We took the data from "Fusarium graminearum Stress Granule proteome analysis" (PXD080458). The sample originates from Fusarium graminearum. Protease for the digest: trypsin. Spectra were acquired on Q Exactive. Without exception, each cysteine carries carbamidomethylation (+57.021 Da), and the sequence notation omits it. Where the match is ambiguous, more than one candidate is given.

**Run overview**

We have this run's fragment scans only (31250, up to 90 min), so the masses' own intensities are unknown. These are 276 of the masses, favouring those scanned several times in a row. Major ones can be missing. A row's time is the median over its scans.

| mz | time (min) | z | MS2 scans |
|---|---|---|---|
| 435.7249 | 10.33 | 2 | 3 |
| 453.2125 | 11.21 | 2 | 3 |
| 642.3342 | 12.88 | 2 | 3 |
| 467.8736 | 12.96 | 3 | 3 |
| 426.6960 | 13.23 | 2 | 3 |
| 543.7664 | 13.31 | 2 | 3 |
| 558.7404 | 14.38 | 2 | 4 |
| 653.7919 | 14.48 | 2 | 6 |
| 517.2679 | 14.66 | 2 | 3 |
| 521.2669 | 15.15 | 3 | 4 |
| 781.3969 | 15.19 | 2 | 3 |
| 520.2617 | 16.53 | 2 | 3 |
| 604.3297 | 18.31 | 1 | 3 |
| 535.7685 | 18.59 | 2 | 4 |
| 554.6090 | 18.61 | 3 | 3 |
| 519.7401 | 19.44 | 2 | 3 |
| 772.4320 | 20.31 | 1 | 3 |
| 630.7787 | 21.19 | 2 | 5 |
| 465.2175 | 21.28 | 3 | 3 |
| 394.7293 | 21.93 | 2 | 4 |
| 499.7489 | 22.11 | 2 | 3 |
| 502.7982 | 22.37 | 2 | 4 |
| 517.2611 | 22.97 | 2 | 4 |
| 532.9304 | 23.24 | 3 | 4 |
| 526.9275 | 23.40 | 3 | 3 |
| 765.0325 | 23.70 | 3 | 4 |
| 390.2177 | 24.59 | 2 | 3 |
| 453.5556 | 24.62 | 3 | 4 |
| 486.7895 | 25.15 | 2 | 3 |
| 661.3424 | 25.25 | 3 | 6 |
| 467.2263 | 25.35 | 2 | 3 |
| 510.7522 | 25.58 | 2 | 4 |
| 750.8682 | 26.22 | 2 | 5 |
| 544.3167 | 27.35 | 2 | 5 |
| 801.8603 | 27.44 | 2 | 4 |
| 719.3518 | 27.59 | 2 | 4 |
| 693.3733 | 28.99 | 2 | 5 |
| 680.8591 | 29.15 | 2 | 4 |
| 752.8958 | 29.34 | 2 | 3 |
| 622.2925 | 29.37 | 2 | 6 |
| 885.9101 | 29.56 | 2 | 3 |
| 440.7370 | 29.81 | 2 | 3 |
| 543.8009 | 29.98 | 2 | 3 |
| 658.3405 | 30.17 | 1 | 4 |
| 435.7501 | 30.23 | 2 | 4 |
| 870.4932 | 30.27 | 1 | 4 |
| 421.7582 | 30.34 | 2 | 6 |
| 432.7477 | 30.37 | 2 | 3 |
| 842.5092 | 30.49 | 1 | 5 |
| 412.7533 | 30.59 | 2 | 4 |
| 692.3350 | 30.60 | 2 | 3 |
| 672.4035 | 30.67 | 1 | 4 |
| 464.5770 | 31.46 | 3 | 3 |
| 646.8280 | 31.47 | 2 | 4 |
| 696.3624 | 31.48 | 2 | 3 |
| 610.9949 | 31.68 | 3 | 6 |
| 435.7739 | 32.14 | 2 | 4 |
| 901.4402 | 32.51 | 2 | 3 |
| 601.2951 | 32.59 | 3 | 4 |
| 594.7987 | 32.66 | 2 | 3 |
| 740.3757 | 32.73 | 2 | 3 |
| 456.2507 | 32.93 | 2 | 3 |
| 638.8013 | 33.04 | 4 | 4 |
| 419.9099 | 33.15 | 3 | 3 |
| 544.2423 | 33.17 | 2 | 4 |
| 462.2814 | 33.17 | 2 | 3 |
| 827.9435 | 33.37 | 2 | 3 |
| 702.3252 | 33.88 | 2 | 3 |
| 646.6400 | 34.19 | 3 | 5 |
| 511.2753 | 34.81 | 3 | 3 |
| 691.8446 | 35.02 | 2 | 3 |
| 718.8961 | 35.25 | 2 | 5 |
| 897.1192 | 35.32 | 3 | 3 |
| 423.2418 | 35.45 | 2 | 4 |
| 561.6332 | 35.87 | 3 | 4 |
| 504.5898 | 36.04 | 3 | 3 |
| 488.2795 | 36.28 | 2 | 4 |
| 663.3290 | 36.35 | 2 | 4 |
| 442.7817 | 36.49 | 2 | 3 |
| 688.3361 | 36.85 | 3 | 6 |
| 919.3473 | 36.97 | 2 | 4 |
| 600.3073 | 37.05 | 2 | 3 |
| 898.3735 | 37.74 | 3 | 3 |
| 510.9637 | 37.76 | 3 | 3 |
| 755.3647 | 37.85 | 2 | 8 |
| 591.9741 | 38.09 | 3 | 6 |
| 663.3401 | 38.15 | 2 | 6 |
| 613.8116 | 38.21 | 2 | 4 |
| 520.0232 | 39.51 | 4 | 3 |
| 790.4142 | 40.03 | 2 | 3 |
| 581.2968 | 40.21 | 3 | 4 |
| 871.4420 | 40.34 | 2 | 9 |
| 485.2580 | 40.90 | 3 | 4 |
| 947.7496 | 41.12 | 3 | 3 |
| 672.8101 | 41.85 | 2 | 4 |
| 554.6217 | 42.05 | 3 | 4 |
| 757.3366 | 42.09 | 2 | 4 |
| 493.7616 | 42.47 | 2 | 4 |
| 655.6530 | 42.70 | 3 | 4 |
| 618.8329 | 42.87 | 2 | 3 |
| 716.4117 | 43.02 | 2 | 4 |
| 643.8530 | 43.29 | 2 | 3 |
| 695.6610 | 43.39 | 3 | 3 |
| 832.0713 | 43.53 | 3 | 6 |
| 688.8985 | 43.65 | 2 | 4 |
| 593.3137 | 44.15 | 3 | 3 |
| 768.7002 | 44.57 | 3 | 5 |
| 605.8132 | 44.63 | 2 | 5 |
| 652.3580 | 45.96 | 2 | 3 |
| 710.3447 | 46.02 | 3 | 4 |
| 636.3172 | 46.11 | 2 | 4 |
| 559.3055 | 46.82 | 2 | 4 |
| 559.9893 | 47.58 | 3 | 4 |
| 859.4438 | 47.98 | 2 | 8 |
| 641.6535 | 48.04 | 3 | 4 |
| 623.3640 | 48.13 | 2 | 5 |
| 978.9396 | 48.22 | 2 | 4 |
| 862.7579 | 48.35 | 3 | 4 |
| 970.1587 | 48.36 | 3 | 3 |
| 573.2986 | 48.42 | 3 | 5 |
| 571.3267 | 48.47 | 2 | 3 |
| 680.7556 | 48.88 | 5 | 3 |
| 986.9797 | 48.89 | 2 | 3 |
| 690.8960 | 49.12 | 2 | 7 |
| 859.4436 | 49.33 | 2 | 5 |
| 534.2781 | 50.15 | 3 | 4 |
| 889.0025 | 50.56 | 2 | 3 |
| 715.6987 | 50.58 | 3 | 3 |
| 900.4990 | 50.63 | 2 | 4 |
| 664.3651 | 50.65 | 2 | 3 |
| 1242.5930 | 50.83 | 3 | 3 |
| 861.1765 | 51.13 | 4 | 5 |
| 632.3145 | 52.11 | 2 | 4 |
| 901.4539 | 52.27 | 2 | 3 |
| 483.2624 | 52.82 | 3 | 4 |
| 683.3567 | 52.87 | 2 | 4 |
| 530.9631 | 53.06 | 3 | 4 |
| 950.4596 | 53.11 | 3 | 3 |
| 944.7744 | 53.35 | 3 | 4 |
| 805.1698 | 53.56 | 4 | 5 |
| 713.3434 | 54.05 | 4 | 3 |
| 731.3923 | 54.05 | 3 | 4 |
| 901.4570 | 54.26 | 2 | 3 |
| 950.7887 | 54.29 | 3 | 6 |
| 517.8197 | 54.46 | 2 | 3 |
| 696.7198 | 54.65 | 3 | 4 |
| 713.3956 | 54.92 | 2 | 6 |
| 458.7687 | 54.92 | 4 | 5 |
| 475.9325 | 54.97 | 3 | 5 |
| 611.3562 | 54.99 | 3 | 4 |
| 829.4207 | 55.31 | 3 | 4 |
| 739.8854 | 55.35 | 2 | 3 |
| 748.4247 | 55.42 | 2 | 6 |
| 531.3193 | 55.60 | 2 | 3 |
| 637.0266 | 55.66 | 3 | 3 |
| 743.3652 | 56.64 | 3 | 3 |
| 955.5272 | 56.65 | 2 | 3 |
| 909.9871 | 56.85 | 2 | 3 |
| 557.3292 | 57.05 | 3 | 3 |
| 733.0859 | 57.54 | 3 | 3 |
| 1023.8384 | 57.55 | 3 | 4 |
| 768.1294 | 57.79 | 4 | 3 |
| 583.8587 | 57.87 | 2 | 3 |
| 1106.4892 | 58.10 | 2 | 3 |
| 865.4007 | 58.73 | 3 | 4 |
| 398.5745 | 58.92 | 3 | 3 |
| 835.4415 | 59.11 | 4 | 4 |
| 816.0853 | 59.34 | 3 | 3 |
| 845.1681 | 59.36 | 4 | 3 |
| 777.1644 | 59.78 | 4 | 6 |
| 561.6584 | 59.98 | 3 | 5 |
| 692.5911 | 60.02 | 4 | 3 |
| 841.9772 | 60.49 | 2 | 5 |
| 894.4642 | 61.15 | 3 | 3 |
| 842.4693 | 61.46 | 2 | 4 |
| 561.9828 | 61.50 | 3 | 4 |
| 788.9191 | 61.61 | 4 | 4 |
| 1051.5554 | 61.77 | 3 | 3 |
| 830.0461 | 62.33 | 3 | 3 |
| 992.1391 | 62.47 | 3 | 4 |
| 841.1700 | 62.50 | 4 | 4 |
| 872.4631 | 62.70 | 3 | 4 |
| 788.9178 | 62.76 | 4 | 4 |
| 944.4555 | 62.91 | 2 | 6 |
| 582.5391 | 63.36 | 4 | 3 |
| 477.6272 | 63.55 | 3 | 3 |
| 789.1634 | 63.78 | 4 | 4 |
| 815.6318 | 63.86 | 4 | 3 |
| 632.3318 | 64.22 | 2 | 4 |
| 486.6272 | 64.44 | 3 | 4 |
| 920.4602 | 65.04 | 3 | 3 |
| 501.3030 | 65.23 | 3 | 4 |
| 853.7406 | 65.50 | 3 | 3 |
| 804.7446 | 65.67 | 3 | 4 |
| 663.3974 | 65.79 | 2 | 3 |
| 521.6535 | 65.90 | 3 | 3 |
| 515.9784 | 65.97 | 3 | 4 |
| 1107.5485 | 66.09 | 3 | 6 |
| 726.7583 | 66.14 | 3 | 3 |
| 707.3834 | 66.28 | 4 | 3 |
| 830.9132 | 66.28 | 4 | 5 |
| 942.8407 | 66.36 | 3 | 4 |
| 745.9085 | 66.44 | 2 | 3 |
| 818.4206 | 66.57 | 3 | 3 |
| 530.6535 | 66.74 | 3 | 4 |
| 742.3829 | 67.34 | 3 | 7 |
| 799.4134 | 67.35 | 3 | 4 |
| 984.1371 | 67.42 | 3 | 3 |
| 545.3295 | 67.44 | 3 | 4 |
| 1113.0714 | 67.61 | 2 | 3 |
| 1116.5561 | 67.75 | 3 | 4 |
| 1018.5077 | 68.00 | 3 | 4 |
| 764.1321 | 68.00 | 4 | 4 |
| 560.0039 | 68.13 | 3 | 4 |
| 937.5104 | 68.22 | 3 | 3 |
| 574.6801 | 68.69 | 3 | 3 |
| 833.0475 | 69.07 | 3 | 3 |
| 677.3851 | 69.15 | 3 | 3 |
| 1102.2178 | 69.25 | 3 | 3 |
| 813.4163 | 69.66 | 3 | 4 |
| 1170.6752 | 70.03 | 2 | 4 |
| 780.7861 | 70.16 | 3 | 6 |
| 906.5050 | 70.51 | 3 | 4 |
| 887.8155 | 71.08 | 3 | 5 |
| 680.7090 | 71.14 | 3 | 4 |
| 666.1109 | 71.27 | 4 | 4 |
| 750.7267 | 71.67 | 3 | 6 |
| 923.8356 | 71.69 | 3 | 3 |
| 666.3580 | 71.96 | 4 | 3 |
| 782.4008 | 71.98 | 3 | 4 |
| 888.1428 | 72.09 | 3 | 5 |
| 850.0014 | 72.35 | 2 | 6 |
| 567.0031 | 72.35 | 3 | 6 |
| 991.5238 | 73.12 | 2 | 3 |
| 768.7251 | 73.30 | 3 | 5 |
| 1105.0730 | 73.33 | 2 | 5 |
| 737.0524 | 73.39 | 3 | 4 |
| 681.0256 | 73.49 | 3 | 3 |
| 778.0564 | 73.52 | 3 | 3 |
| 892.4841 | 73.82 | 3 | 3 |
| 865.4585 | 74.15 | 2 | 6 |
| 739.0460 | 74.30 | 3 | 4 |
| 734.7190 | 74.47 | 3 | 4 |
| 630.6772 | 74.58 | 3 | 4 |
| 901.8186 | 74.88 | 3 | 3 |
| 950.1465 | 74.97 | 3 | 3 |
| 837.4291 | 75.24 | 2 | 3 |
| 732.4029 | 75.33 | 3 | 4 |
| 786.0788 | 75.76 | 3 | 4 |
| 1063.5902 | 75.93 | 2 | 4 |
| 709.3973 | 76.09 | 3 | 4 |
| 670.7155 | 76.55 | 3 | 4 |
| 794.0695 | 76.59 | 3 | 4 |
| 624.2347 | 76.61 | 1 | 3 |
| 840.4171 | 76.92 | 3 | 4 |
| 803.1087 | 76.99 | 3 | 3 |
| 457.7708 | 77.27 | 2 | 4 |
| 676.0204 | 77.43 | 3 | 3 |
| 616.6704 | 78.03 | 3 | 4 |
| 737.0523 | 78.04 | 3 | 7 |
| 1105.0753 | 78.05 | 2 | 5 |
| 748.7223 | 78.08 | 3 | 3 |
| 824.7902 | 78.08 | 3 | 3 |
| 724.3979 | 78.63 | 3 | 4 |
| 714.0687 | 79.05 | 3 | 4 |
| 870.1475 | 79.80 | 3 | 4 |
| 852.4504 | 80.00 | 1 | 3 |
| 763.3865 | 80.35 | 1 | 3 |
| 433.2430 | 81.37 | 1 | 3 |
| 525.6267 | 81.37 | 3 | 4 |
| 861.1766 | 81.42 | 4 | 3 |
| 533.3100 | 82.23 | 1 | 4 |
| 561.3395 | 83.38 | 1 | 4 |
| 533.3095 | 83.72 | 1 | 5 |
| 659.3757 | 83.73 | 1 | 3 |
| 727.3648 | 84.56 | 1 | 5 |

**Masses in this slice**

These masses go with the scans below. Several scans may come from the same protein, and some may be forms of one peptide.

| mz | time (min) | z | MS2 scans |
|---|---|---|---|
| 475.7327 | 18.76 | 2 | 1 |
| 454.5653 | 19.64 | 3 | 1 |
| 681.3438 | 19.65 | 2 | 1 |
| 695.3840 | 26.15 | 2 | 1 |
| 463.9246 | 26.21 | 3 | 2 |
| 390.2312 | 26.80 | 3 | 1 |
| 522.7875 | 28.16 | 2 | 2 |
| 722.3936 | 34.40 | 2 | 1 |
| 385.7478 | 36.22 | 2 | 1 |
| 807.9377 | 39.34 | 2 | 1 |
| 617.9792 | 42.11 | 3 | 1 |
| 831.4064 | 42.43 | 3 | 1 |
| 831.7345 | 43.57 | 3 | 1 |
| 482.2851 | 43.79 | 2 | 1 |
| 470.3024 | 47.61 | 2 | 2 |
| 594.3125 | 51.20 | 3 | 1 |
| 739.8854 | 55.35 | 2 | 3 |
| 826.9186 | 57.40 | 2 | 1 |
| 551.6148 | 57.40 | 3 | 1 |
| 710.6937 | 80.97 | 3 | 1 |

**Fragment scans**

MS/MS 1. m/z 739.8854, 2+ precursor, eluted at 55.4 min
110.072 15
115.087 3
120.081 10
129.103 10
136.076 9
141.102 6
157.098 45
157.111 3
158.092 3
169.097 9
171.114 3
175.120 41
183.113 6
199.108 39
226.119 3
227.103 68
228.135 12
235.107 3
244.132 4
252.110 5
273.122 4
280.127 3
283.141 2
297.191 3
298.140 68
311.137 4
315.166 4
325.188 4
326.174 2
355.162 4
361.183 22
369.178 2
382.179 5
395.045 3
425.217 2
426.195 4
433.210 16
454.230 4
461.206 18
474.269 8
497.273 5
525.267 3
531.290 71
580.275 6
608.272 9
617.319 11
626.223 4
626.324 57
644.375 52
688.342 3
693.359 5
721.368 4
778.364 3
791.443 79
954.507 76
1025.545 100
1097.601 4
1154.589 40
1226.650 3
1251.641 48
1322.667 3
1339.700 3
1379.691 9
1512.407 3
Matches:
1. VGAPEAYFLGIADR	confident, 99%
Source protein: Methylglutaconyl-CoA hydratase (FUG_LOCUS356046, A0A4E9EBS7, Gibberella zeae)
Matched peaks: 120.08 -> immonium F | 129.10 -> a2 | 136.08 -> immonium Y | 141.10 -> internal-AP-CO | 157.10 -> b2 | 157.11 -> y1-H2O | 158.09 -> y1-NH3 | 169.10 -> internal-AP | 171.11 -> internal-LG | 175.12 -> y1 | 199.11 -> internal-PE-CO | 226.12 -> internal-GAP | 227.10 -> internal-PE | 228.14 -> b3 | 235.11 -> internal-AY | 273.12 -> y2-NH3 | 297.19 -> a4 | 298.14 -> internal-APE | 311.14 -> internal-YF | 325.19 -> b4 | 355.16 -> internal-GAPE | 361.18 -> y3 | 369.18 -> internal-APEA | 382.18 -> internal-AYF | 454.23 -> b5 | 461.21 -> internal-PEAY | 474.27 -> y4 | 497.27 -> a6 | 525.27 -> b6 | 531.29 -> y5 | 608.27 -> internal-PEAYF | 617.32 -> y11-H2O^2+ | 626.32 -> y11^2+ | 644.38 -> y6 | 791.44 -> y7 | 954.51 -> y8 | 1025.55 -> y9 | 1154.59 -> y10 | 1251.64 -> y11 | 1322.67 -> y12 | 1379.69 -> y13

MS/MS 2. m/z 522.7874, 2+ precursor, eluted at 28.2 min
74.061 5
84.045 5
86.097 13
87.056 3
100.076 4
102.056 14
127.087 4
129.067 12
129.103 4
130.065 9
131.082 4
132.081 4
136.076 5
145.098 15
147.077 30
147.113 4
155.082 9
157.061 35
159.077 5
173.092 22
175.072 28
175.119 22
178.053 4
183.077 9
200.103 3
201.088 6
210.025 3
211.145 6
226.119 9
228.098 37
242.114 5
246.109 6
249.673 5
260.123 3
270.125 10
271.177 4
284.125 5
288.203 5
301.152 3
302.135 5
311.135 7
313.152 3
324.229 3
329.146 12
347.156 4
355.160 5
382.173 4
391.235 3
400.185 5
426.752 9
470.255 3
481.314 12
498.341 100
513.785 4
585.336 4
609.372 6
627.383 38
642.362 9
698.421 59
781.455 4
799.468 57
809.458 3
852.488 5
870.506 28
Matches:
1. SSATAEPLIR	confident, 99%
Source protein: Methylglutaconyl-CoA hydratase (FUG_LOCUS356046, A0A4E9EBS7, Gibberella zeae)
Matched peaks: 74.06 -> immonium T | 84.05 -> immonium E-H2O | 86.10 -> immonium L/I | 102.06 -> immonium E | 131.08 -> internal-SA-CO | 145.10 -> internal-AT-CO | 147.08 -> a2 | 155.08 -> internal-AT-H2O | 157.06 -> b2-H2O | 159.08 -> internal-SA | 173.09 -> internal-AT | 175.07 -> b2 | 175.12 -> y1 | 183.08 -> internal-AE-H2O | 201.09 -> internal-AE | 211.15 -> internal-PL | 228.10 -> b3-H2O | 242.11 -> internal-SAT-H2O | 246.11 -> b3 | 260.12 -> internal-SAT | 271.18 -> y2-NH3 | 284.13 -> internal-TAE-H2O | 288.20 -> y2 | 302.14 -> internal-TAE | 324.23 -> internal-PLI | 329.15 -> b4-H2O | 347.16 -> b4 | 391.24 -> y7-H2O^2+ | 400.19 -> b5-H2O | 426.75 -> y8-H2O^2+ | 481.31 -> y4-NH3 | 498.34 -> y4 | 513.79 -> precursor-H2O^2+ | 609.37 -> y5-H2O | 627.38 -> y5 | 698.42 -> y6 | 781.46 -> y7-H2O | 799.47 -> y7 | 852.49 -> y8-H2O | 870.51 -> y8

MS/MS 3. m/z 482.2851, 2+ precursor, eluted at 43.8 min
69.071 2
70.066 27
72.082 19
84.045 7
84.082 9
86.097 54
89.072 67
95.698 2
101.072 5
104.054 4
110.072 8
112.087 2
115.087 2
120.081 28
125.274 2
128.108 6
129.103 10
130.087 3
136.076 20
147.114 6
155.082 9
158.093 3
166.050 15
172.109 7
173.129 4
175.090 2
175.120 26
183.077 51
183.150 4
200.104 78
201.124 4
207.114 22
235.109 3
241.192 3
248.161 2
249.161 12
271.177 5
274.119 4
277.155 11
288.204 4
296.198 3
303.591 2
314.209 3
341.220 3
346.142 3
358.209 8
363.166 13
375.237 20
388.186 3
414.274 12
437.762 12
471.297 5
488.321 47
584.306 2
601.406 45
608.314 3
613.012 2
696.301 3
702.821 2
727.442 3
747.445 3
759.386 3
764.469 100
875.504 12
Matches:
1. AQYLLSLR	confident, 99%
Source protein: J domain-containing protein (FUG_LOCUS257858, A0A2H3FVS5, Gibberella zeae)
Matched peaks: 84.05 -> immonium Q-NH3 | 86.10 -> immonium L/I | 101.07 -> immonium Q | 112.09 -> immonium R-NH3 | 136.08 -> immonium Y | 158.09 -> y1-NH3 | 172.11 -> a2 | 173.13 -> internal-LS-CO | 175.12 -> y1 | 183.08 -> b2-NH3 | 200.10 -> b2 | 201.12 -> internal-LS | 249.16 -> internal-YL-CO | 271.18 -> y2-NH3 | 277.16 -> internal-YL | 288.20 -> y2 | 296.20 -> internal-LLS-H2O | 314.21 -> internal-LLS | 346.14 -> b3-NH3 | 358.21 -> y3-NH3 | 363.17 -> b3 | 375.24 -> y3 | 437.76 -> y7-H2O^2+ | 471.30 -> y4-NH3 | 488.32 -> y4 | 601.41 -> y5 | 747.45 -> y6-NH3 | 764.47 -> y6 | 875.50 -> y7-NH3

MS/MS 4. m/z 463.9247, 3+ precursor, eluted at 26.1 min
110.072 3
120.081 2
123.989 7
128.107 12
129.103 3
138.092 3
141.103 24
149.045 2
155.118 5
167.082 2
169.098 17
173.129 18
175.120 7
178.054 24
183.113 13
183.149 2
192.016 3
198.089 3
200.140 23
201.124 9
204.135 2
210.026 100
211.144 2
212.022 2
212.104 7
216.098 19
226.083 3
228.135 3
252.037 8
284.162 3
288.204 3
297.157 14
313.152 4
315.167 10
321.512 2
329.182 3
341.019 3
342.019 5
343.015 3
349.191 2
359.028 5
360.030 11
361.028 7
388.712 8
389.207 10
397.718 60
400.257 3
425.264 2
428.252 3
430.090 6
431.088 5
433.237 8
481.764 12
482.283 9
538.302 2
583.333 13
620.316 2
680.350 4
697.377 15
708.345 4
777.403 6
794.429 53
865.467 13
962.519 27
Matches:
1. VTNLPAPNTGHIR	confident, 99%
Source protein: Methylglutaconyl-CoA hydratase (FUG_LOCUS356046, A0A4E9EBS7, Gibberella zeae)
Matched peaks: 110.07 -> immonium H | 141.10 -> internal-PA-CO | 169.10 -> internal-PA | 173.13 -> a2 | 175.12 -> y1 | 183.11 -> b2-H2O | 183.15 -> internal-LP-CO | 198.09 -> internal-TN-H2O | 200.14 -> internal-NL-CO | 201.12 -> b2 | 211.14 -> internal-LP | 212.10 -> internal-PN | 216.10 -> internal-TN | 228.14 -> internal-NL | 288.20 -> y2 | 297.16 -> b3-H2O | 313.15 -> internal-PNT | 315.17 -> b3 | 329.18 -> internal-TNL | 349.19 -> y6^2+ | 388.71 -> y7-H2O^2+ | 389.21 -> y7-NH3^2+ | 397.72 -> y7^2+ | 400.26 -> a4 | 425.26 -> y3 | 428.25 -> b4 | 433.24 -> y8^2+ | 481.76 -> y9^2+ | 482.28 -> y4 | 538.30 -> y10^2+ | 583.33 -> y5 | 620.32 -> internal-PNTGHI | 680.35 -> y6-NH3 | 697.38 -> y6 | 777.40 -> y7-NH3 | 794.43 -> y7 | 865.47 -> y8 | 962.52 -> y9

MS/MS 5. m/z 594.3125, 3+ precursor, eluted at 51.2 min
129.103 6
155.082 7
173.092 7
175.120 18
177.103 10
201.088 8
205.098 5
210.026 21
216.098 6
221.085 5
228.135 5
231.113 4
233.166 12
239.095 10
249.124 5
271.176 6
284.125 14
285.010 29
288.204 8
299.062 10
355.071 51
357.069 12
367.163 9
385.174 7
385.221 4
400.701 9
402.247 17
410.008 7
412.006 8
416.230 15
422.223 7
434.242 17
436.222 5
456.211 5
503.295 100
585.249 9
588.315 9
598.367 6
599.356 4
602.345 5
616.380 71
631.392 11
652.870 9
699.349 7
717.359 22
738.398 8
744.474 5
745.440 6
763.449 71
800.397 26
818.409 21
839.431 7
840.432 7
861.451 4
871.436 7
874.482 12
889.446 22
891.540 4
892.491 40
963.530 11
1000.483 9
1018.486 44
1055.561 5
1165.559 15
Matches:
1. KGFTPGETAEFLTNLR	confident, 99%
Source protein: Methylglutaconyl-CoA hydratase (FUG_LOCUS356046, A0A4E9EBS7, Gibberella zeae)
Matched peaks: 155.08 -> internal-PG | 173.09 -> internal-TA | 175.12 -> y1 | 177.10 -> internal-GF-CO | 201.09 -> internal-AE | 205.10 -> internal-GF | 216.10 -> internal-TN | 228.14 -> internal-NL | 231.11 -> internal-FT-H2O | 249.12 -> internal-FT | 271.18 -> y2-NH3 | 284.13 -> internal-PGE | 288.20 -> y2 | 385.17 -> internal-TPGE | 385.22 -> y3-NH3 | 400.70 -> b8-H2O^2+ | 402.25 -> y3 | 416.23 -> b4-H2O | 434.24 -> b4 | 436.22 -> b9-H2O^2+ | 456.21 -> internal-PGETA | 503.30 -> y4 | 588.32 -> b6 | 598.37 -> y5-H2O | 599.36 -> y5-NH3 | 616.38 -> y5 | 699.35 -> b7-H2O | 717.36 -> b7 | 745.44 -> y6-H2O | 763.45 -> y6 | 800.40 -> b8-H2O | 818.41 -> b8 | 861.45 -> a9 | 871.44 -> b9-H2O | 874.48 -> y7-H2O | 889.45 -> b9 | 892.49 -> y7 | 963.53 -> y8 | 1000.48 -> b10-H2O | 1018.49 -> b10 | 1165.56 -> b11

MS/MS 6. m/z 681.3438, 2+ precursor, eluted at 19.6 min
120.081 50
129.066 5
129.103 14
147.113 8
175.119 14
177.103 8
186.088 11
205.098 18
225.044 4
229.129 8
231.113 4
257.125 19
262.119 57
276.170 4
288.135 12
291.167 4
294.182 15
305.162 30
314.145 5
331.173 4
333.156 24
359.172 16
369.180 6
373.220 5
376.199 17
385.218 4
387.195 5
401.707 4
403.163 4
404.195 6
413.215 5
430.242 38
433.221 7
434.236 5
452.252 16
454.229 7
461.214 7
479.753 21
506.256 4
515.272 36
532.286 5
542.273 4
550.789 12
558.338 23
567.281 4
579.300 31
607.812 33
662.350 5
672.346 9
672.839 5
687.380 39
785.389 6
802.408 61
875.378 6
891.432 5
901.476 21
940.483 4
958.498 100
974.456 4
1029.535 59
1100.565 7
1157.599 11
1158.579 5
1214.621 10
Matches:
1. FGGAAGVDEKGPTR	confident, 99%
Source protein: Methylglutaconyl-CoA hydratase (FUG_LOCUS356046, A0A4E9EBS7, Gibberella zeae)
Matched peaks: 120.08 -> immonium F | 129.07 -> internal-GA | 175.12 -> y1 | 177.10 -> a2 | 186.09 -> internal-GGA | 205.10 -> b2 | 257.13 -> internal-GGAA | 262.12 -> b3 | 276.17 -> y2 | 305.16 -> a4 | 333.16 -> b4 | 373.22 -> y3 | 376.20 -> a5 | 401.71 -> y7^2+ | 404.20 -> b5 | 413.22 -> y4-NH3 | 430.24 -> y4 | 433.22 -> a6 | 461.21 -> b6 | 479.75 -> y9^2+ | 515.27 -> y10^2+ | 542.27 -> b7-H2O | 550.79 -> y11^2+ | 558.34 -> y5 | 579.30 -> y12^2+ | 607.81 -> y13^2+ | 672.35 -> precursor-H2O^2+ | 672.84 -> precursor-NH3^2+ | 687.38 -> y6 | 802.41 -> y7 | 901.48 -> y8 | 940.48 -> y9-H2O | 958.50 -> y9 | 1029.54 -> y10 | 1100.57 -> y11 | 1157.60 -> y12 | 1214.62 -> y13

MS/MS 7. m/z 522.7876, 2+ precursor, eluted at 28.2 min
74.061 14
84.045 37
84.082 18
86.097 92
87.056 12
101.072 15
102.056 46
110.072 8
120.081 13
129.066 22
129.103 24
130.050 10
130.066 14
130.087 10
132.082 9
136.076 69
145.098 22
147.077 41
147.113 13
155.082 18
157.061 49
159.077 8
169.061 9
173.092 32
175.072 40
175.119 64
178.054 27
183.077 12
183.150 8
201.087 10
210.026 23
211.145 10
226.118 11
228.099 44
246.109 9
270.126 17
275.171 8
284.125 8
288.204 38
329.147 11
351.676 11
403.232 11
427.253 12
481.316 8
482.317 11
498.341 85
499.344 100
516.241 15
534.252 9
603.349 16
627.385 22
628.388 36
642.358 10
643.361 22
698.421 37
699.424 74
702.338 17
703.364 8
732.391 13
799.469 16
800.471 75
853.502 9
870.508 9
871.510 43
The same precursor as scan 2 and at about the same time. The peaks in common include that scan's b3, y1, y2, y4, y5, y6, y7 and y8.
Matches:
1. SSATAEPLIR	confident, 99%
Source protein: Methylglutaconyl-CoA hydratase (FUG_LOCUS356046, A0A4E9EBS7, Gibberella zeae)
Matched peaks: 74.06 -> immonium T | 84.05 -> immonium E-H2O | 86.10 -> immonium L/I | 102.06 -> immonium E | 147.08 -> a2 | 157.06 -> b2-H2O | 175.07 -> b2 | 175.12 -> y1 | 228.10 -> b3-H2O | 246.11 -> b3 | 288.20 -> y2 | 329.15 -> b4-H2O | 481.32 -> y4-NH3 | 498.34 -> y4 | 627.39 -> y5 | 698.42 -> y6 | 799.47 -> y7 | 870.51 -> y8

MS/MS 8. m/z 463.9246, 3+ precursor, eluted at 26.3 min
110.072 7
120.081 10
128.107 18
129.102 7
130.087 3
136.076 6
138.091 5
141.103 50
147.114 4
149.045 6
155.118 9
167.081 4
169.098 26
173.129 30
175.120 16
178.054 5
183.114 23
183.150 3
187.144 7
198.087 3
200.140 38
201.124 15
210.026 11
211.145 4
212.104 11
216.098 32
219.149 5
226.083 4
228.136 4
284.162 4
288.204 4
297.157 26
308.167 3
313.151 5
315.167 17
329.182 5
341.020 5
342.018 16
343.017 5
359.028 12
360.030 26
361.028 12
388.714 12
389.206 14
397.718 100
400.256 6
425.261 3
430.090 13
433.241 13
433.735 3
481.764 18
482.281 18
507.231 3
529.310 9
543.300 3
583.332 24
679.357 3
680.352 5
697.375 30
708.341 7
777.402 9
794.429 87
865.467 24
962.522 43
Same precursor as scan 4 and at about the same time. Shared peaks include that scan's y5, y6, y7, y7^2+, y8, y8^2+, y9 and y9^2+.
Matches:
1. VTNLPAPNTGHIR	confident, 99%
Source protein: Methylglutaconyl-CoA hydratase (FUG_LOCUS356046, A0A4E9EBS7, Gibberella zeae)
Matched peaks: 110.07 -> immonium H | 141.10 -> internal-PA-CO | 169.10 -> internal-PA | 173.13 -> a2 | 175.12 -> y1 | 183.11 -> b2-H2O | 183.15 -> internal-LP-CO | 198.09 -> internal-TN-H2O | 200.14 -> internal-NL-CO | 201.12 -> b2 | 211.15 -> internal-LP | 212.10 -> internal-PN | 216.10 -> internal-TN | 228.14 -> internal-NL | 288.20 -> y2 | 297.16 -> b3-H2O | 313.15 -> internal-PNT | 315.17 -> b3 | 329.18 -> internal-TNL | 388.71 -> y7-H2O^2+ | 389.21 -> y7-NH3^2+ | 397.72 -> y7^2+ | 425.26 -> y3 | 433.24 -> y8^2+ | 481.76 -> y9^2+ | 482.28 -> y4 | 507.23 -> internal-PNTGH | 583.33 -> y5 | 680.35 -> y6-NH3 | 697.38 -> y6 | 777.40 -> y7-NH3 | 794.43 -> y7 | 865.47 -> y8 | 962.52 -> y9

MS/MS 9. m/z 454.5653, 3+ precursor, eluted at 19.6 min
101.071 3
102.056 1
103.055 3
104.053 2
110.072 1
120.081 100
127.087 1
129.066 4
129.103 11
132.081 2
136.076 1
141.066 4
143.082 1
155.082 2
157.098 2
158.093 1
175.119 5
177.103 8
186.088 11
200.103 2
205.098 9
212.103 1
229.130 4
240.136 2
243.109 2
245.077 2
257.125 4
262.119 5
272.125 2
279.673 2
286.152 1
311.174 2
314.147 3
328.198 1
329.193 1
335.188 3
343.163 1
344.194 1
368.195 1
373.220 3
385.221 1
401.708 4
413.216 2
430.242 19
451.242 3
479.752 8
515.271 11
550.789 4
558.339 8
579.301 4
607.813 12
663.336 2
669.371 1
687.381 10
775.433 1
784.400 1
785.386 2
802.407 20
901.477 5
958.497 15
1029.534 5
The same neutral mass as scan 6, at another charge and at about the same time. The peaks in common include scan 6's y8, y9, y9^2+, y10, y10^2+, y11^2+, y12^2+ and y13^2+.
Matches:
1. FGGAAGVDEKGPTR	confident, 99%
Source protein: Methylglutaconyl-CoA hydratase (FUG_LOCUS356046, A0A4E9EBS7, Gibberella zeae)
Matched peaks: 101.07 -> internal-GA-CO | 102.06 -> immonium E | 120.08 -> immonium F | 127.09 -> internal-GP-CO | 129.07 -> internal-GA | 129.10 -> internal-GV-CO | 143.08 -> internal-AA | 155.08 -> internal-GP | 157.10 -> internal-GV | 158.09 -> y1-NH3 | 175.12 -> y1 | 177.10 -> a2 | 186.09 -> internal-GGA | 200.10 -> internal-GAA | 205.10 -> b2 | 245.08 -> internal-DE | 257.13 -> internal-GGAA | 262.12 -> b3 | 272.13 -> internal-GVD | 279.67 -> y5^2+ | 335.19 -> y6-H2O^2+ | 343.16 -> internal-AGVD | 344.19 -> y6^2+ | 373.22 -> y3 | 401.71 -> y7^2+ | 413.22 -> y4-NH3 | 430.24 -> y4 | 451.24 -> y8^2+ | 479.75 -> y9^2+ | 515.27 -> y10^2+ | 550.79 -> y11^2+ | 558.34 -> y5 | 579.30 -> y12^2+ | 607.81 -> y13^2+ | 669.37 -> y6-H2O | 687.38 -> y6 | 784.40 -> y7-H2O | 785.39 -> y7-NH3 | 802.41 -> y7 | 901.48 -> y8 | 958.50 -> y9 | 1029.53 -> y10

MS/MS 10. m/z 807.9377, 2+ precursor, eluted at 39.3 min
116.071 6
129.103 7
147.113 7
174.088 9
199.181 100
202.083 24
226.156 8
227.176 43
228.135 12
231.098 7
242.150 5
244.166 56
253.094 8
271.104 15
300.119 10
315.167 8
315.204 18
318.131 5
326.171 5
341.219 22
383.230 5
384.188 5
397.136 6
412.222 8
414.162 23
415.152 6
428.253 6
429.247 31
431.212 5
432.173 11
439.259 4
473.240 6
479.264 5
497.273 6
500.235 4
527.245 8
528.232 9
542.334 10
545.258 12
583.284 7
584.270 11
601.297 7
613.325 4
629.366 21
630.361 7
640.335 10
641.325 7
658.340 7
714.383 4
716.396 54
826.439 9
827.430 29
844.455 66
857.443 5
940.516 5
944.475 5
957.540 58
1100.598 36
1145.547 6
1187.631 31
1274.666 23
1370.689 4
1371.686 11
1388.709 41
Matches: unassigned

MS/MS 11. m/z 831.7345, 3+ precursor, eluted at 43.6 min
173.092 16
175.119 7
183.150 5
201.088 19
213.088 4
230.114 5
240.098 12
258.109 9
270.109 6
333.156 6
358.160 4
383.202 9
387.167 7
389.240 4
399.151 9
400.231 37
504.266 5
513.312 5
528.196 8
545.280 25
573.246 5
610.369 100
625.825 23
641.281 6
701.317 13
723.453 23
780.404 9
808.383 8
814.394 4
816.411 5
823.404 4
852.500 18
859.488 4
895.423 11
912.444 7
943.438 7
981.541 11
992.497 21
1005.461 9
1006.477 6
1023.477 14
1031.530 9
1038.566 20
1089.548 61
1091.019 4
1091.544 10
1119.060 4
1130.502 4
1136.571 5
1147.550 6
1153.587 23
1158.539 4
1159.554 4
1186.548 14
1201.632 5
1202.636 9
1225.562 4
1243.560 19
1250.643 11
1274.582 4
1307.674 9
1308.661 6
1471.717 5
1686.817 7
Matches:
1. AEIDELHSQYGPN[+0.9840]GEELPLPQR	confident, 99%
Source protein: Methylglutaconyl-CoA hydratase (FUG_LOCUS356046, A0A4E9EBS7, Gibberella zeae)
Matched peaks: 173.09 -> a2 | 175.12 -> y1 | 201.09 -> b2 | 213.09 -> internal-PN[+0.9840] | 270.11 -> internal-GPN[+0.9840] | 358.16 -> internal-EID | 383.20 -> y3-NH3 | 399.15 -> internal-PN[+0.9840]GE | 400.23 -> y3 | 513.31 -> y4 | 528.20 -> internal-PN[+0.9840]GEE | 610.37 -> y5 | 625.83 -> y11^2+ | 641.28 -> internal-PN[+0.9840]GEEL | 723.45 -> y6 | 808.38 -> b7 | 852.50 -> y7 | 895.42 -> b8 | 981.54 -> y8 | 1005.46 -> b9-H2O | 1023.48 -> b9 | 1038.57 -> y9 | 1136.57 -> y10-NH3 | 1153.59 -> y10 | 1158.54 -> a10 | 1186.55 -> b10 | 1225.56 -> b11-H2O | 1243.56 -> b11 | 1250.64 -> y11 | 1307.67 -> y12

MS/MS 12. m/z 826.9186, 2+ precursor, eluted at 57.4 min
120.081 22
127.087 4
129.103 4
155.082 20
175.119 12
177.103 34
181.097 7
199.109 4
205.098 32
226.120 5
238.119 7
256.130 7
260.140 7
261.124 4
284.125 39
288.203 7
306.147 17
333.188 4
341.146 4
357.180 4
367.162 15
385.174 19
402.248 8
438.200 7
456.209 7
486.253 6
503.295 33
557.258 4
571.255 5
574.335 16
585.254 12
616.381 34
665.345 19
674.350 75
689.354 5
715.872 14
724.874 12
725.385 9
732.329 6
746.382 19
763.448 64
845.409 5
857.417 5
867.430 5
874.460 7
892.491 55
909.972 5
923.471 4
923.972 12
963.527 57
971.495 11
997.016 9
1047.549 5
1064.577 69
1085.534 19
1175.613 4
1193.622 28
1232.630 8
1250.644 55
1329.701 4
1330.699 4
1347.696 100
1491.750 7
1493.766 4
Relative to scan 5, the neutral mass is about 128.09 Da lighter. Shared peaks include scan 5's y1, y2, y3, y4, y5, y6, y7 and y8. Moved by the same mass: that scan's b4 to 306.15 (b3 here).
Matches:
1. GFTPGETAEFLTNLR	confident, 99%
Source protein: Methylglutaconyl-CoA hydratase (FUG_LOCUS356046, A0A4E9EBS7, Gibberella zeae)
Matched peaks: 120.08 -> immonium F | 127.09 -> internal-PG-CO | 155.08 -> internal-PG | 175.12 -> y1 | 177.10 -> a2 | 181.10 -> internal-TP-H2O | 199.11 -> internal-TP | 205.10 -> b2 | 238.12 -> internal-TPG-H2O | 256.13 -> internal-TPG | 284.13 -> internal-PGE | 288.20 -> y2 | 306.15 -> b3 | 385.17 -> internal-TPGE | 402.25 -> y3 | 456.21 -> internal-PGETA | 503.30 -> y4 | 571.26 -> b6-H2O | 585.25 -> internal-PGETAE | 616.38 -> y5 | 665.35 -> y12-H2O^2+ | 674.35 -> y12^2+ | 715.87 -> y13-H2O^2+ | 724.87 -> y13^2+ | 763.45 -> y6 | 892.49 -> y7 | 963.53 -> y8 | 1047.55 -> y9-NH3 | 1064.58 -> y9 | 1175.61 -> y10-H2O | 1193.62 -> y10 | 1232.63 -> y11-H2O | 1250.64 -> y11 | 1347.70 -> y12

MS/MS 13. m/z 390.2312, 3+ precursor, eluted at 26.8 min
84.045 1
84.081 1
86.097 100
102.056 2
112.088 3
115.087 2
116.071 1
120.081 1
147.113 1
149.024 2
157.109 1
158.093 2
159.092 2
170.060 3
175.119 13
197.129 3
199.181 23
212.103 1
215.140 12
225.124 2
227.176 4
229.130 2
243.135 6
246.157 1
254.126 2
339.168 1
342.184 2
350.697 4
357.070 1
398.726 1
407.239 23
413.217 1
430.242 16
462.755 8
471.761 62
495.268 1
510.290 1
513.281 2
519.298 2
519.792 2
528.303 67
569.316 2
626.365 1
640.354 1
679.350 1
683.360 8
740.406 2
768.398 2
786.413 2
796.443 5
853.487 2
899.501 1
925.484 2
Matches:
1. ILELNRPSAR	confident, 99%
Source protein: Methylglutaconyl-CoA hydratase (FUG_LOCUS356046, A0A4E9EBS7, Gibberella zeae)
Matched peaks: 84.05 -> immonium E-H2O | 86.10 -> immonium L/I | 102.06 -> immonium E | 112.09 -> immonium R-NH3 | 157.11 -> y1-H2O | 158.09 -> y1-NH3 | 175.12 -> y1 | 199.18 -> a2 | 215.14 -> internal-LE-CO | 225.12 -> internal-LE-H2O | 227.18 -> b2 | 229.13 -> y2-NH3 | 243.14 -> internal-LE | 246.16 -> y2 | 342.18 -> y6-NH3^2+ | 350.70 -> y6^2+ | 398.73 -> y7-NH3^2+ | 407.24 -> y7^2+ | 413.22 -> y4-NH3 | 430.24 -> y4 | 462.76 -> y8-H2O^2+ | 471.76 -> y8^2+ | 513.28 -> internal-ELNR | 519.30 -> y9-H2O^2+ | 519.79 -> y9-NH3^2+ | 528.30 -> y9^2+ | 569.32 -> y5-NH3 | 683.36 -> y6-NH3 | 796.44 -> y7-NH3 | 925.48 -> y8-NH3

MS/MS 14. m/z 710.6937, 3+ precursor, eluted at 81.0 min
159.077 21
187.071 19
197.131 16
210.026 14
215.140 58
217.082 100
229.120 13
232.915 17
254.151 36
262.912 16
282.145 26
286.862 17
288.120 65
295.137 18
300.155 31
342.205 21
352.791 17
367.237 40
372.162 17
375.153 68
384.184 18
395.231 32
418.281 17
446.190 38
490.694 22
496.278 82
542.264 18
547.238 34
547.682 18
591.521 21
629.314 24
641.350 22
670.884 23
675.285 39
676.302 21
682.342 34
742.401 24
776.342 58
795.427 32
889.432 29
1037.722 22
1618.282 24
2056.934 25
Matches: no reliable match

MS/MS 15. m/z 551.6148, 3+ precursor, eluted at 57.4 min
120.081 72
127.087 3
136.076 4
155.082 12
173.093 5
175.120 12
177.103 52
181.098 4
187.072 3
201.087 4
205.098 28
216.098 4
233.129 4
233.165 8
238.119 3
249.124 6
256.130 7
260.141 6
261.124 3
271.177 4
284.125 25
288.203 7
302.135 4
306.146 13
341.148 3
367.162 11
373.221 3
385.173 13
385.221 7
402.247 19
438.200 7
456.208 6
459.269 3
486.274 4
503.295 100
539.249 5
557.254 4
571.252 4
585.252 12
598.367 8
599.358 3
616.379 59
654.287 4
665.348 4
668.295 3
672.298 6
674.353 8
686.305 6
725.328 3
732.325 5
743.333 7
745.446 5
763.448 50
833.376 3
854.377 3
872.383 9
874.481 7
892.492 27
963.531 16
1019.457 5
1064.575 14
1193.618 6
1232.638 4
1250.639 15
Same neutral mass as scan 12, at another charge and at about the same time. Recurring here: scan 12's y5, y6, y7, y8, y9, y10, y11 and y12^2+.
Matches:
1. GFTPGETAEFLTNLR	confident, 99%
Source protein: Methylglutaconyl-CoA hydratase (FUG_LOCUS356046, A0A4E9EBS7, Gibberella zeae)
Matched peaks: 120.08 -> immonium F | 127.09 -> internal-PG-CO | 155.08 -> internal-PG | 173.09 -> internal-TA | 175.12 -> y1 | 177.10 -> a2 | 187.07 -> internal-GE | 201.09 -> internal-AE | 205.10 -> b2 | 216.10 -> internal-TN | 238.12 -> internal-TPG-H2O | 249.12 -> internal-FT | 256.13 -> internal-TPG | 271.18 -> y2-NH3 | 284.13 -> internal-PGE | 288.20 -> y2 | 302.14 -> internal-ETA | 306.15 -> b3 | 373.22 -> y6-H2O^2+ | 385.17 -> internal-TPGE | 385.22 -> y3-NH3 | 402.25 -> y3 | 456.21 -> internal-PGETA | 503.30 -> y4 | 571.25 -> b6-H2O | 585.25 -> internal-PGETAE | 598.37 -> y5-H2O | 599.36 -> y5-NH3 | 616.38 -> y5 | 665.35 -> y12-H2O^2+ | 672.30 -> b7-H2O | 674.35 -> y12^2+ | 743.33 -> b8-H2O | 763.45 -> y6 | 872.38 -> b9-H2O | 874.48 -> y7-H2O | 892.49 -> y7 | 963.53 -> y8 | 1019.46 -> b10-H2O | 1064.58 -> y9 | 1193.62 -> y10 | 1232.64 -> y11-H2O | 1250.64 -> y11

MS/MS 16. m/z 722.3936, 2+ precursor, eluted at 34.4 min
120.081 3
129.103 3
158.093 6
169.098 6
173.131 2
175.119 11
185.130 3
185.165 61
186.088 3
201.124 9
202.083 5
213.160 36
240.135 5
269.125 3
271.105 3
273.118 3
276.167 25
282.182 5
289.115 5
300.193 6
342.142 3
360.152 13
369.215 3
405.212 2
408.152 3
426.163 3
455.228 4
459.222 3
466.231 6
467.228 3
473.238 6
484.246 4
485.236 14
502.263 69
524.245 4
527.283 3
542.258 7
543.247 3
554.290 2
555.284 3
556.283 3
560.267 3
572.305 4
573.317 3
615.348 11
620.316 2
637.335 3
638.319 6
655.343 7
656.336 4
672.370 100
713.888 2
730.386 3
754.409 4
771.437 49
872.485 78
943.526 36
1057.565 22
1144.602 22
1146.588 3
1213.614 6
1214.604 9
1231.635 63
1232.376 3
Matches:
1. VLSSNATVGLPETR	confident, 99%
Source protein: Methylglutaconyl-CoA hydratase (FUG_LOCUS356046, A0A4E9EBS7, Gibberella zeae)
Matched peaks: 158.09 -> y1-NH3 | 173.13 -> internal-LS-CO | 175.12 -> y1 | 185.17 -> a2 | 186.09 -> internal-NA | 201.12 -> internal-LS | 202.08 -> internal-SN | 213.16 -> b2 | 271.11 -> internal-SSN-H2O | 273.12 -> internal-SNA | 276.17 -> y2 | 282.18 -> b3-H2O | 289.12 -> internal-SSN | 300.19 -> b3 | 360.15 -> internal-SSNA | 369.22 -> b4-H2O | 405.21 -> y3 | 484.25 -> b5-NH3 | 485.24 -> y4-NH3 | 502.26 -> y4 | 554.29 -> b6-H2O | 555.28 -> b6-NH3 | 572.31 -> b6 | 615.35 -> y5 | 655.34 -> b7-H2O | 672.37 -> y6 | 713.89 -> precursor-NH3^2+ | 754.41 -> b8-H2O | 771.44 -> y7 | 872.49 -> y8 | 943.53 -> y9 | 1057.57 -> y10 | 1144.60 -> y11 | 1213.61 -> y12-H2O | 1214.60 -> y12-NH3 | 1231.64 -> y12

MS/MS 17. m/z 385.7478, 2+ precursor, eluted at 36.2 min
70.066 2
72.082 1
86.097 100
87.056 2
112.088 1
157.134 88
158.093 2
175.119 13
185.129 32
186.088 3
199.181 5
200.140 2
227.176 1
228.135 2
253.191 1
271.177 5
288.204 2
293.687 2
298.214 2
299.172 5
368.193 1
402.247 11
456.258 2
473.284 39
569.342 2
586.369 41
Matches:
1. ALLANLR	confident, 99%
Source protein: Methylglutaconyl-CoA hydratase (FUG_LOCUS356046, A0A4E9EBS7, Gibberella zeae)
Matched peaks: 86.10 -> immonium L/I | 87.06 -> immonium N | 112.09 -> immonium R-NH3 | 157.13 -> a2 | 158.09 -> y1-NH3 | 175.12 -> y1 | 185.13 -> b2 | 186.09 -> internal-AN | 199.18 -> internal-LL-CO | 200.14 -> internal-NL-CO | 227.18 -> internal-LL | 228.14 -> internal-NL | 271.18 -> y2-NH3 | 288.20 -> y2 | 293.69 -> y5^2+ | 298.21 -> b3 | 299.17 -> internal-LAN | 402.25 -> y3 | 456.26 -> y4-NH3 | 473.28 -> y4 | 569.34 -> y5-NH3 | 586.37 -> y5

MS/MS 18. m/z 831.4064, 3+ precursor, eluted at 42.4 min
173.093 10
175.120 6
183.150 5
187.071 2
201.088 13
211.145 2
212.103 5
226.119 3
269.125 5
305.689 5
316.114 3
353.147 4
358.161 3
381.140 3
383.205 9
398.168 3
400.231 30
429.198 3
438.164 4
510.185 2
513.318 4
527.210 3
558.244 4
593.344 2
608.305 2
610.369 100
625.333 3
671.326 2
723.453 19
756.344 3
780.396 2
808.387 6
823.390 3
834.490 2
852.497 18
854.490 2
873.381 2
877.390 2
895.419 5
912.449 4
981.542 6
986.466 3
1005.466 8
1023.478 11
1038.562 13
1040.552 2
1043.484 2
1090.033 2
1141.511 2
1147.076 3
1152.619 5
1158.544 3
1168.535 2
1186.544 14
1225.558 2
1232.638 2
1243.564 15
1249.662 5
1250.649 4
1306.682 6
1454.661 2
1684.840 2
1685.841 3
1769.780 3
Against scan 11, this peptide measures about 0.98 Da lighter. Recurring here: that scan's y1, y3, y4, y5, y6, y7, y8 and y9. Shifted by that mass, divided by the ion's charge: that scan's y11 to 1249.66, y11^2+ to 625.33, y12 to 1306.68.
Matches:
1. AEIDELHSQYGPNGEELPLPQR	confident, 99%
Source protein: Methylglutaconyl-CoA hydratase (FUG_LOCUS356046, A0A4E9EBS7, Gibberella zeae)
Matched peaks: 173.09 -> a2 | 175.12 -> y1 | 183.15 -> internal-LP-CO | 187.07 -> internal-GE | 201.09 -> b2 | 211.15 -> internal-LP | 212.10 -> internal-PN | 226.12 -> internal-PQ | 269.13 -> internal-GPN | 305.69 -> y5^2+ | 316.11 -> internal-GEE | 358.16 -> internal-EID | 383.21 -> y3-NH3 | 398.17 -> internal-PNGE | 400.23 -> y3 | 429.20 -> b4 | 513.32 -> y4 | 527.21 -> internal-PNGEE | 558.24 -> b5 | 593.34 -> y5-NH3 | 610.37 -> y5 | 625.33 -> y11^2+ | 671.33 -> b6 | 723.45 -> y6 | 756.34 -> b14^2+ | 780.40 -> a7 | 808.39 -> b7 | 834.49 -> y7-H2O | 852.50 -> y7 | 895.42 -> b8 | 981.54 -> y8 | 1005.47 -> b9-H2O | 1023.48 -> b9 | 1038.56 -> y9 | 1090.03 -> y19^2+ | 1158.54 -> a10 | 1168.54 -> b10-H2O | 1186.54 -> b10 | 1225.56 -> b11-H2O | 1232.64 -> y11-NH3 | 1243.56 -> b11 | 1249.66 -> y11 | 1306.68 -> y12 | 1454.66 -> b13 | 1684.84 -> y15 | 1685.84 -> y15 13C | 1769.78 -> b16

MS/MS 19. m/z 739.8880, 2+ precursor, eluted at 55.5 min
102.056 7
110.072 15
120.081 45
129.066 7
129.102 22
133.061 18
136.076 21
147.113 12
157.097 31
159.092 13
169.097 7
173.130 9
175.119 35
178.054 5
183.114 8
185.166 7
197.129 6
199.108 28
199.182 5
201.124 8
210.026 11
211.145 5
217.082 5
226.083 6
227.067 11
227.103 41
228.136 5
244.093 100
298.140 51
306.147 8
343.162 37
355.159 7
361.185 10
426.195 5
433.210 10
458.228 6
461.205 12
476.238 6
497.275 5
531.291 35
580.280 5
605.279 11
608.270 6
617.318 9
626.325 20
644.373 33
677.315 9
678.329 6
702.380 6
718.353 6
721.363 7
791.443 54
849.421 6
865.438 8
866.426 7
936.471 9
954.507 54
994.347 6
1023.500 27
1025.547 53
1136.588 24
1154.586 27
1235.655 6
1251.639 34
The same precursor as scan 1 and at about the same time. Shared peaks include that scan's y5, y6, y7, y8, y9, y10, y11 and y11^2+.
Matches:
1. VGAPEAYFLGIADR	confident, 99%
Source protein: Methylglutaconyl-CoA hydratase (FUG_LOCUS356046, A0A4E9EBS7, Gibberella zeae)
Matched peaks: 102.06 -> immonium E | 120.08 -> immonium F | 129.07 -> internal-GA | 129.10 -> a2 | 136.08 -> immonium Y | 157.10 -> b2 | 169.10 -> internal-AP | 175.12 -> y1 | 199.11 -> internal-PE-CO | 227.10 -> internal-PE | 228.14 -> b3 | 298.14 -> internal-APE | 355.16 -> internal-GAPE | 361.19 -> y3 | 461.21 -> internal-PEAY | 531.29 -> y5 | 608.27 -> internal-PEAYF | 617.32 -> y11-H2O^2+ | 626.33 -> y11^2+ | 644.37 -> y6 | 791.44 -> y7 | 954.51 -> y8 | 1025.55 -> y9 | 1136.59 -> y10-H2O | 1154.59 -> y10 | 1251.64 -> y11

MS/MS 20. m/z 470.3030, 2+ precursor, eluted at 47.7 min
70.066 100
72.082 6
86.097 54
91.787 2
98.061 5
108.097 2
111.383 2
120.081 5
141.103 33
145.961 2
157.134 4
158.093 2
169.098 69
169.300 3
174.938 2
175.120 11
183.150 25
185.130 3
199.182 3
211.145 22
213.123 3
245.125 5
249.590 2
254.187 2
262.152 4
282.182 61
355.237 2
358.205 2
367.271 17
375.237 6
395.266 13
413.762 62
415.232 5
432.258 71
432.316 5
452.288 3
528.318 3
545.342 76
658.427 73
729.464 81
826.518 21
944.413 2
Matches:
1. LPALIGLSR	confident, 99%
Source protein: Methylglutaconyl-CoA hydratase (FUG_LOCUS356046, A0A4E9EBS7, Gibberella zeae)
Matched peaks: 70.07 -> immonium P | 86.10 -> immonium L/I | 141.10 -> internal-PA-CO | 157.13 -> internal-AL-CO | 158.09 -> y1-NH3 | 169.10 -> internal-PA | 175.12 -> y1 | 183.15 -> a2 | 185.13 -> internal-AL | 211.15 -> b2 | 245.13 -> y2-NH3 | 254.19 -> a3 | 262.15 -> y2 | 282.18 -> b3 | 355.24 -> internal-ALIG | 367.27 -> a4 | 375.24 -> y3 | 395.27 -> b4 | 413.76 -> y8^2+ | 415.23 -> y4-NH3 | 432.26 -> y4 | 452.29 -> internal-PALIG | 528.32 -> y5-NH3 | 545.34 -> y5 | 658.43 -> y6 | 729.46 -> y7 | 826.52 -> y8

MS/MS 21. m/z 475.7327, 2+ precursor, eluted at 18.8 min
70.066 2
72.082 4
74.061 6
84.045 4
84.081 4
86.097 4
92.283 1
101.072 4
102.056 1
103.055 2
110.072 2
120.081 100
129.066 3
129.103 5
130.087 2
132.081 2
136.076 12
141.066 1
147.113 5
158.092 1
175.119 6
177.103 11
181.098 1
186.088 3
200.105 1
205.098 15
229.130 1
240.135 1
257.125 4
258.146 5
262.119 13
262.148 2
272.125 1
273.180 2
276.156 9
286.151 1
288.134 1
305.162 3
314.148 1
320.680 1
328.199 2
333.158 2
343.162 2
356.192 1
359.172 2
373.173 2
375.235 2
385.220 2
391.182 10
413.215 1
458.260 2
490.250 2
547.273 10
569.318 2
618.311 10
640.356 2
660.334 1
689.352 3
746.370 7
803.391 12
Relative to scan 6, the neutral mass is about 411.22 Da lighter. Shared peaks include that scan's b2, b3 and b4. Shifted by that mass: scan 6's y5 to 147.11 (y1 here), y6 to 276.16 (y2 here), y7 to 391.18 (y3 here), y8 to 490.25 (y4 here), y9 to 547.27 (y5 here).
Matches:
1. FGGAAGVDEK	confident, 99%
Source protein: Methylglutaconyl-CoA hydratase (FUG_LOCUS356046, A0A4E9EBS7, Gibberella zeae)
Matched peaks: 72.08 -> immonium V | 84.05 -> immonium E-H2O | 84.08 -> immonium K-NH3 | 101.07 -> internal-GA-CO | 102.06 -> immonium E | 120.08 -> immonium F | 129.07 -> internal-GA | 129.10 -> y1-H2O | 130.09 -> y1-NH3 | 147.11 -> y1 | 177.10 -> a2 | 186.09 -> internal-GGA | 200.11 -> internal-GAA | 205.10 -> b2 | 257.13 -> internal-GGAA | 258.15 -> y2-H2O | 262.12 -> b3 | 272.13 -> internal-GVD | 276.16 -> y2 | 305.16 -> a4 | 333.16 -> b4 | 343.16 -> internal-AGVD | 373.17 -> y3-H2O | 391.18 -> y3 | 490.25 -> y4 | 547.27 -> y5 | 618.31 -> y6 | 689.35 -> y7 | 746.37 -> y8 | 803.39 -> y9

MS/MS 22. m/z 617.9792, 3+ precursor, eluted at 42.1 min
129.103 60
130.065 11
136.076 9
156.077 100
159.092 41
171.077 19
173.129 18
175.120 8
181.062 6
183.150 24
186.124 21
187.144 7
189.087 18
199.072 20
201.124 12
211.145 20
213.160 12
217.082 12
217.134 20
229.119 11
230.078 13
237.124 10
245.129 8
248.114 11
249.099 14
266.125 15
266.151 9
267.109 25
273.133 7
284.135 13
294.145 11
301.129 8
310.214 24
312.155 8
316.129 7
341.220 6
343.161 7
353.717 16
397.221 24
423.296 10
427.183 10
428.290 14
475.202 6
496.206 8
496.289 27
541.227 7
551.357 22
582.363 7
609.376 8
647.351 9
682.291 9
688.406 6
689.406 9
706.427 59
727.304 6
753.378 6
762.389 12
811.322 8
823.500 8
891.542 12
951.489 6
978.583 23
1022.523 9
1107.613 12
Matches:
1. ESLDNWESGKPIVLQH	confident, 99%
Source protein: J domain-containing protein (FUG_LOCUS257858, A0A2H3FVS5, Gibberella zeae)
Matched peaks: 156.08 -> y1 | 159.09 -> immonium W | 173.13 -> internal-SL-CO | 183.15 -> internal-PI-CO | 186.12 -> internal-GK | 189.09 -> a2 | 199.07 -> b2-H2O | 201.12 -> internal-SL | 211.15 -> internal-PI | 213.16 -> internal-IV | 217.08 -> b2 | 229.12 -> internal-LD | 230.08 -> internal-DN | 266.13 -> y2-H2O | 267.11 -> y2-NH3 | 273.13 -> internal-NW-CO | 284.14 -> y2 | 301.13 -> internal-NW | 310.21 -> internal-PIV | 312.16 -> b3-H2O | 316.13 -> internal-WE | 341.22 -> internal-VLQ | 343.16 -> internal-LDN | 353.72 -> y6^2+ | 397.22 -> y3 | 423.30 -> internal-PIVL | 427.18 -> b4-H2O | 496.29 -> y4 | 541.23 -> b5-H2O | 551.36 -> internal-PIVLQ | 609.38 -> y5 | 647.35 -> y11^2+ | 689.41 -> y6-NH3 | 706.43 -> y6 | 727.30 -> b6-H2O | 753.38 -> y13-NH3^2+ | 891.54 -> y8 | 978.58 -> y9 | 1107.61 -> y10

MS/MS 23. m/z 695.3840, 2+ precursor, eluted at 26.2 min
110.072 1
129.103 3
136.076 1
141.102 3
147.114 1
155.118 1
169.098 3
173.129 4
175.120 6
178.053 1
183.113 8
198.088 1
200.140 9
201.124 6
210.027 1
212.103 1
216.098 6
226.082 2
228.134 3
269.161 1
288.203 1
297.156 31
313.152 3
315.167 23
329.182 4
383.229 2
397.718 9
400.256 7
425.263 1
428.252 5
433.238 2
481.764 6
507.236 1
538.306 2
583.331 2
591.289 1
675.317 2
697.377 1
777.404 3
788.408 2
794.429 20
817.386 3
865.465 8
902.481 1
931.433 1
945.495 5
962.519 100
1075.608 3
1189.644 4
Same neutral mass as scan 4, in a different charge state and at about the same time. Recurring here: that scan's y6, y7, y7^2+, y8, y8^2+, y9, y9^2+ and y10^2+.
Matches:
1. VTNLPAPNTGHIR	confident, 99%
Source protein: Methylglutaconyl-CoA hydratase (FUG_LOCUS356046, A0A4E9EBS7, Gibberella zeae)
Matched peaks: 110.07 -> immonium H | 141.10 -> internal-PA-CO | 169.10 -> internal-PA | 173.13 -> a2 | 175.12 -> y1 | 183.11 -> b2-H2O | 198.09 -> internal-TN-H2O | 200.14 -> internal-NL-CO | 201.12 -> b2 | 212.10 -> internal-PN | 216.10 -> internal-TN | 228.13 -> internal-NL | 288.20 -> y2 | 297.16 -> b3-H2O | 313.15 -> internal-PNT | 315.17 -> b3 | 329.18 -> internal-TNL | 397.72 -> y7^2+ | 400.26 -> a4 | 425.26 -> y3 | 428.25 -> b4 | 433.24 -> y8^2+ | 481.76 -> y9^2+ | 507.24 -> internal-PNTGH | 538.31 -> y10^2+ | 583.33 -> y5 | 697.38 -> y6 | 777.40 -> y7-NH3 | 794.43 -> y7 | 865.47 -> y8 | 945.50 -> y9-NH3 | 962.52 -> y9 | 1075.61 -> y10 | 1189.64 -> y11

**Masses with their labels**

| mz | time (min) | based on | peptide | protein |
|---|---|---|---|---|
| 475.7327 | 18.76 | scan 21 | FGGAAGVDEK | Methylglutaconyl-CoA hydratase (A0A4E9EBS7) |
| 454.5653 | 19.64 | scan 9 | FGGAAGVDEKGPTR | Methylglutaconyl-CoA hydratase (A0A4E9EBS7) |
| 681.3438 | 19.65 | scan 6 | FGGAAGVDEKGPTR | Methylglutaconyl-CoA hydratase (A0A4E9EBS7) |
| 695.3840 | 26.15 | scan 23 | VTNLPAPNTGHIR | Methylglutaconyl-CoA hydratase (A0A4E9EBS7) |
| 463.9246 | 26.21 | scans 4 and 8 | VTNLPAPNTGHIR | Methylglutaconyl-CoA hydratase (A0A4E9EBS7) |
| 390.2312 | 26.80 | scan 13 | ILELNRPSAR | Methylglutaconyl-CoA hydratase (A0A4E9EBS7) |
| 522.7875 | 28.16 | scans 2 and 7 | SSATAEPLIR | Methylglutaconyl-CoA hydratase (A0A4E9EBS7) |
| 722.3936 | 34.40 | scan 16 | VLSSNATVGLPETR | Methylglutaconyl-CoA hydratase (A0A4E9EBS7) |
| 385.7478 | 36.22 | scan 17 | ALLANLR | Methylglutaconyl-CoA hydratase (A0A4E9EBS7) |
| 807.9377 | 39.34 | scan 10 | unknown | - |
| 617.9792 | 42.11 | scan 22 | ESLDNWESGKPIVLQH | J domain-containing protein (A0A2H3FVS5) |
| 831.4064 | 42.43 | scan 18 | AEIDELHSQYGPNGEELPLPQR | Methylglutaconyl-CoA hydratase (A0A4E9EBS7) |
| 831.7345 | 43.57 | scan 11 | AEIDELHSQYGPN[+0.9840]GEELPLPQR | Methylglutaconyl-CoA hydratase (A0A4E9EBS7) |
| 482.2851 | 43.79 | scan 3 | AQYLLSLR | J domain-containing protein (A0A2H3FVS5) |
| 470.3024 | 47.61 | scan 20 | LPALIGLSR | Methylglutaconyl-CoA hydratase (A0A4E9EBS7) |
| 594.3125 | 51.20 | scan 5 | KGFTPGETAEFLTNLR | Methylglutaconyl-CoA hydratase (A0A4E9EBS7) |
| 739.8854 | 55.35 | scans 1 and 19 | VGAPEAYFLGIADR | Methylglutaconyl-CoA hydratase (A0A4E9EBS7) |
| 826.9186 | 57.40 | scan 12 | GFTPGETAEFLTNLR | Methylglutaconyl-CoA hydratase (A0A4E9EBS7) |
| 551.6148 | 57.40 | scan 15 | GFTPGETAEFLTNLR | Methylglutaconyl-CoA hydratase (A0A4E9EBS7) |
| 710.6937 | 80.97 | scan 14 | unknown | - |

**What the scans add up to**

- Scans 1, 2, 4, 5, 6, 7, 8, 9, 11, 12, 13, 15, 16, 17, 18, 19, 20, 21 and 23: 12 peptides of Methylglutaconyl-CoA hydratase (FUG_LOCUS356046, A0A4E9EBS7, Gibberella zeae). These scans cover residues 20-52, 58-100, 122-137, 173-186, 199-207 and 218-231 of its 319 residues.
- Scans 3 and 22: 2 peptides of J domain-containing protein (FUG_LOCUS257858, A0A2H3FVS5, Gibberella zeae). These scans cover residues 157-164 and 246-261 of its 261 residues.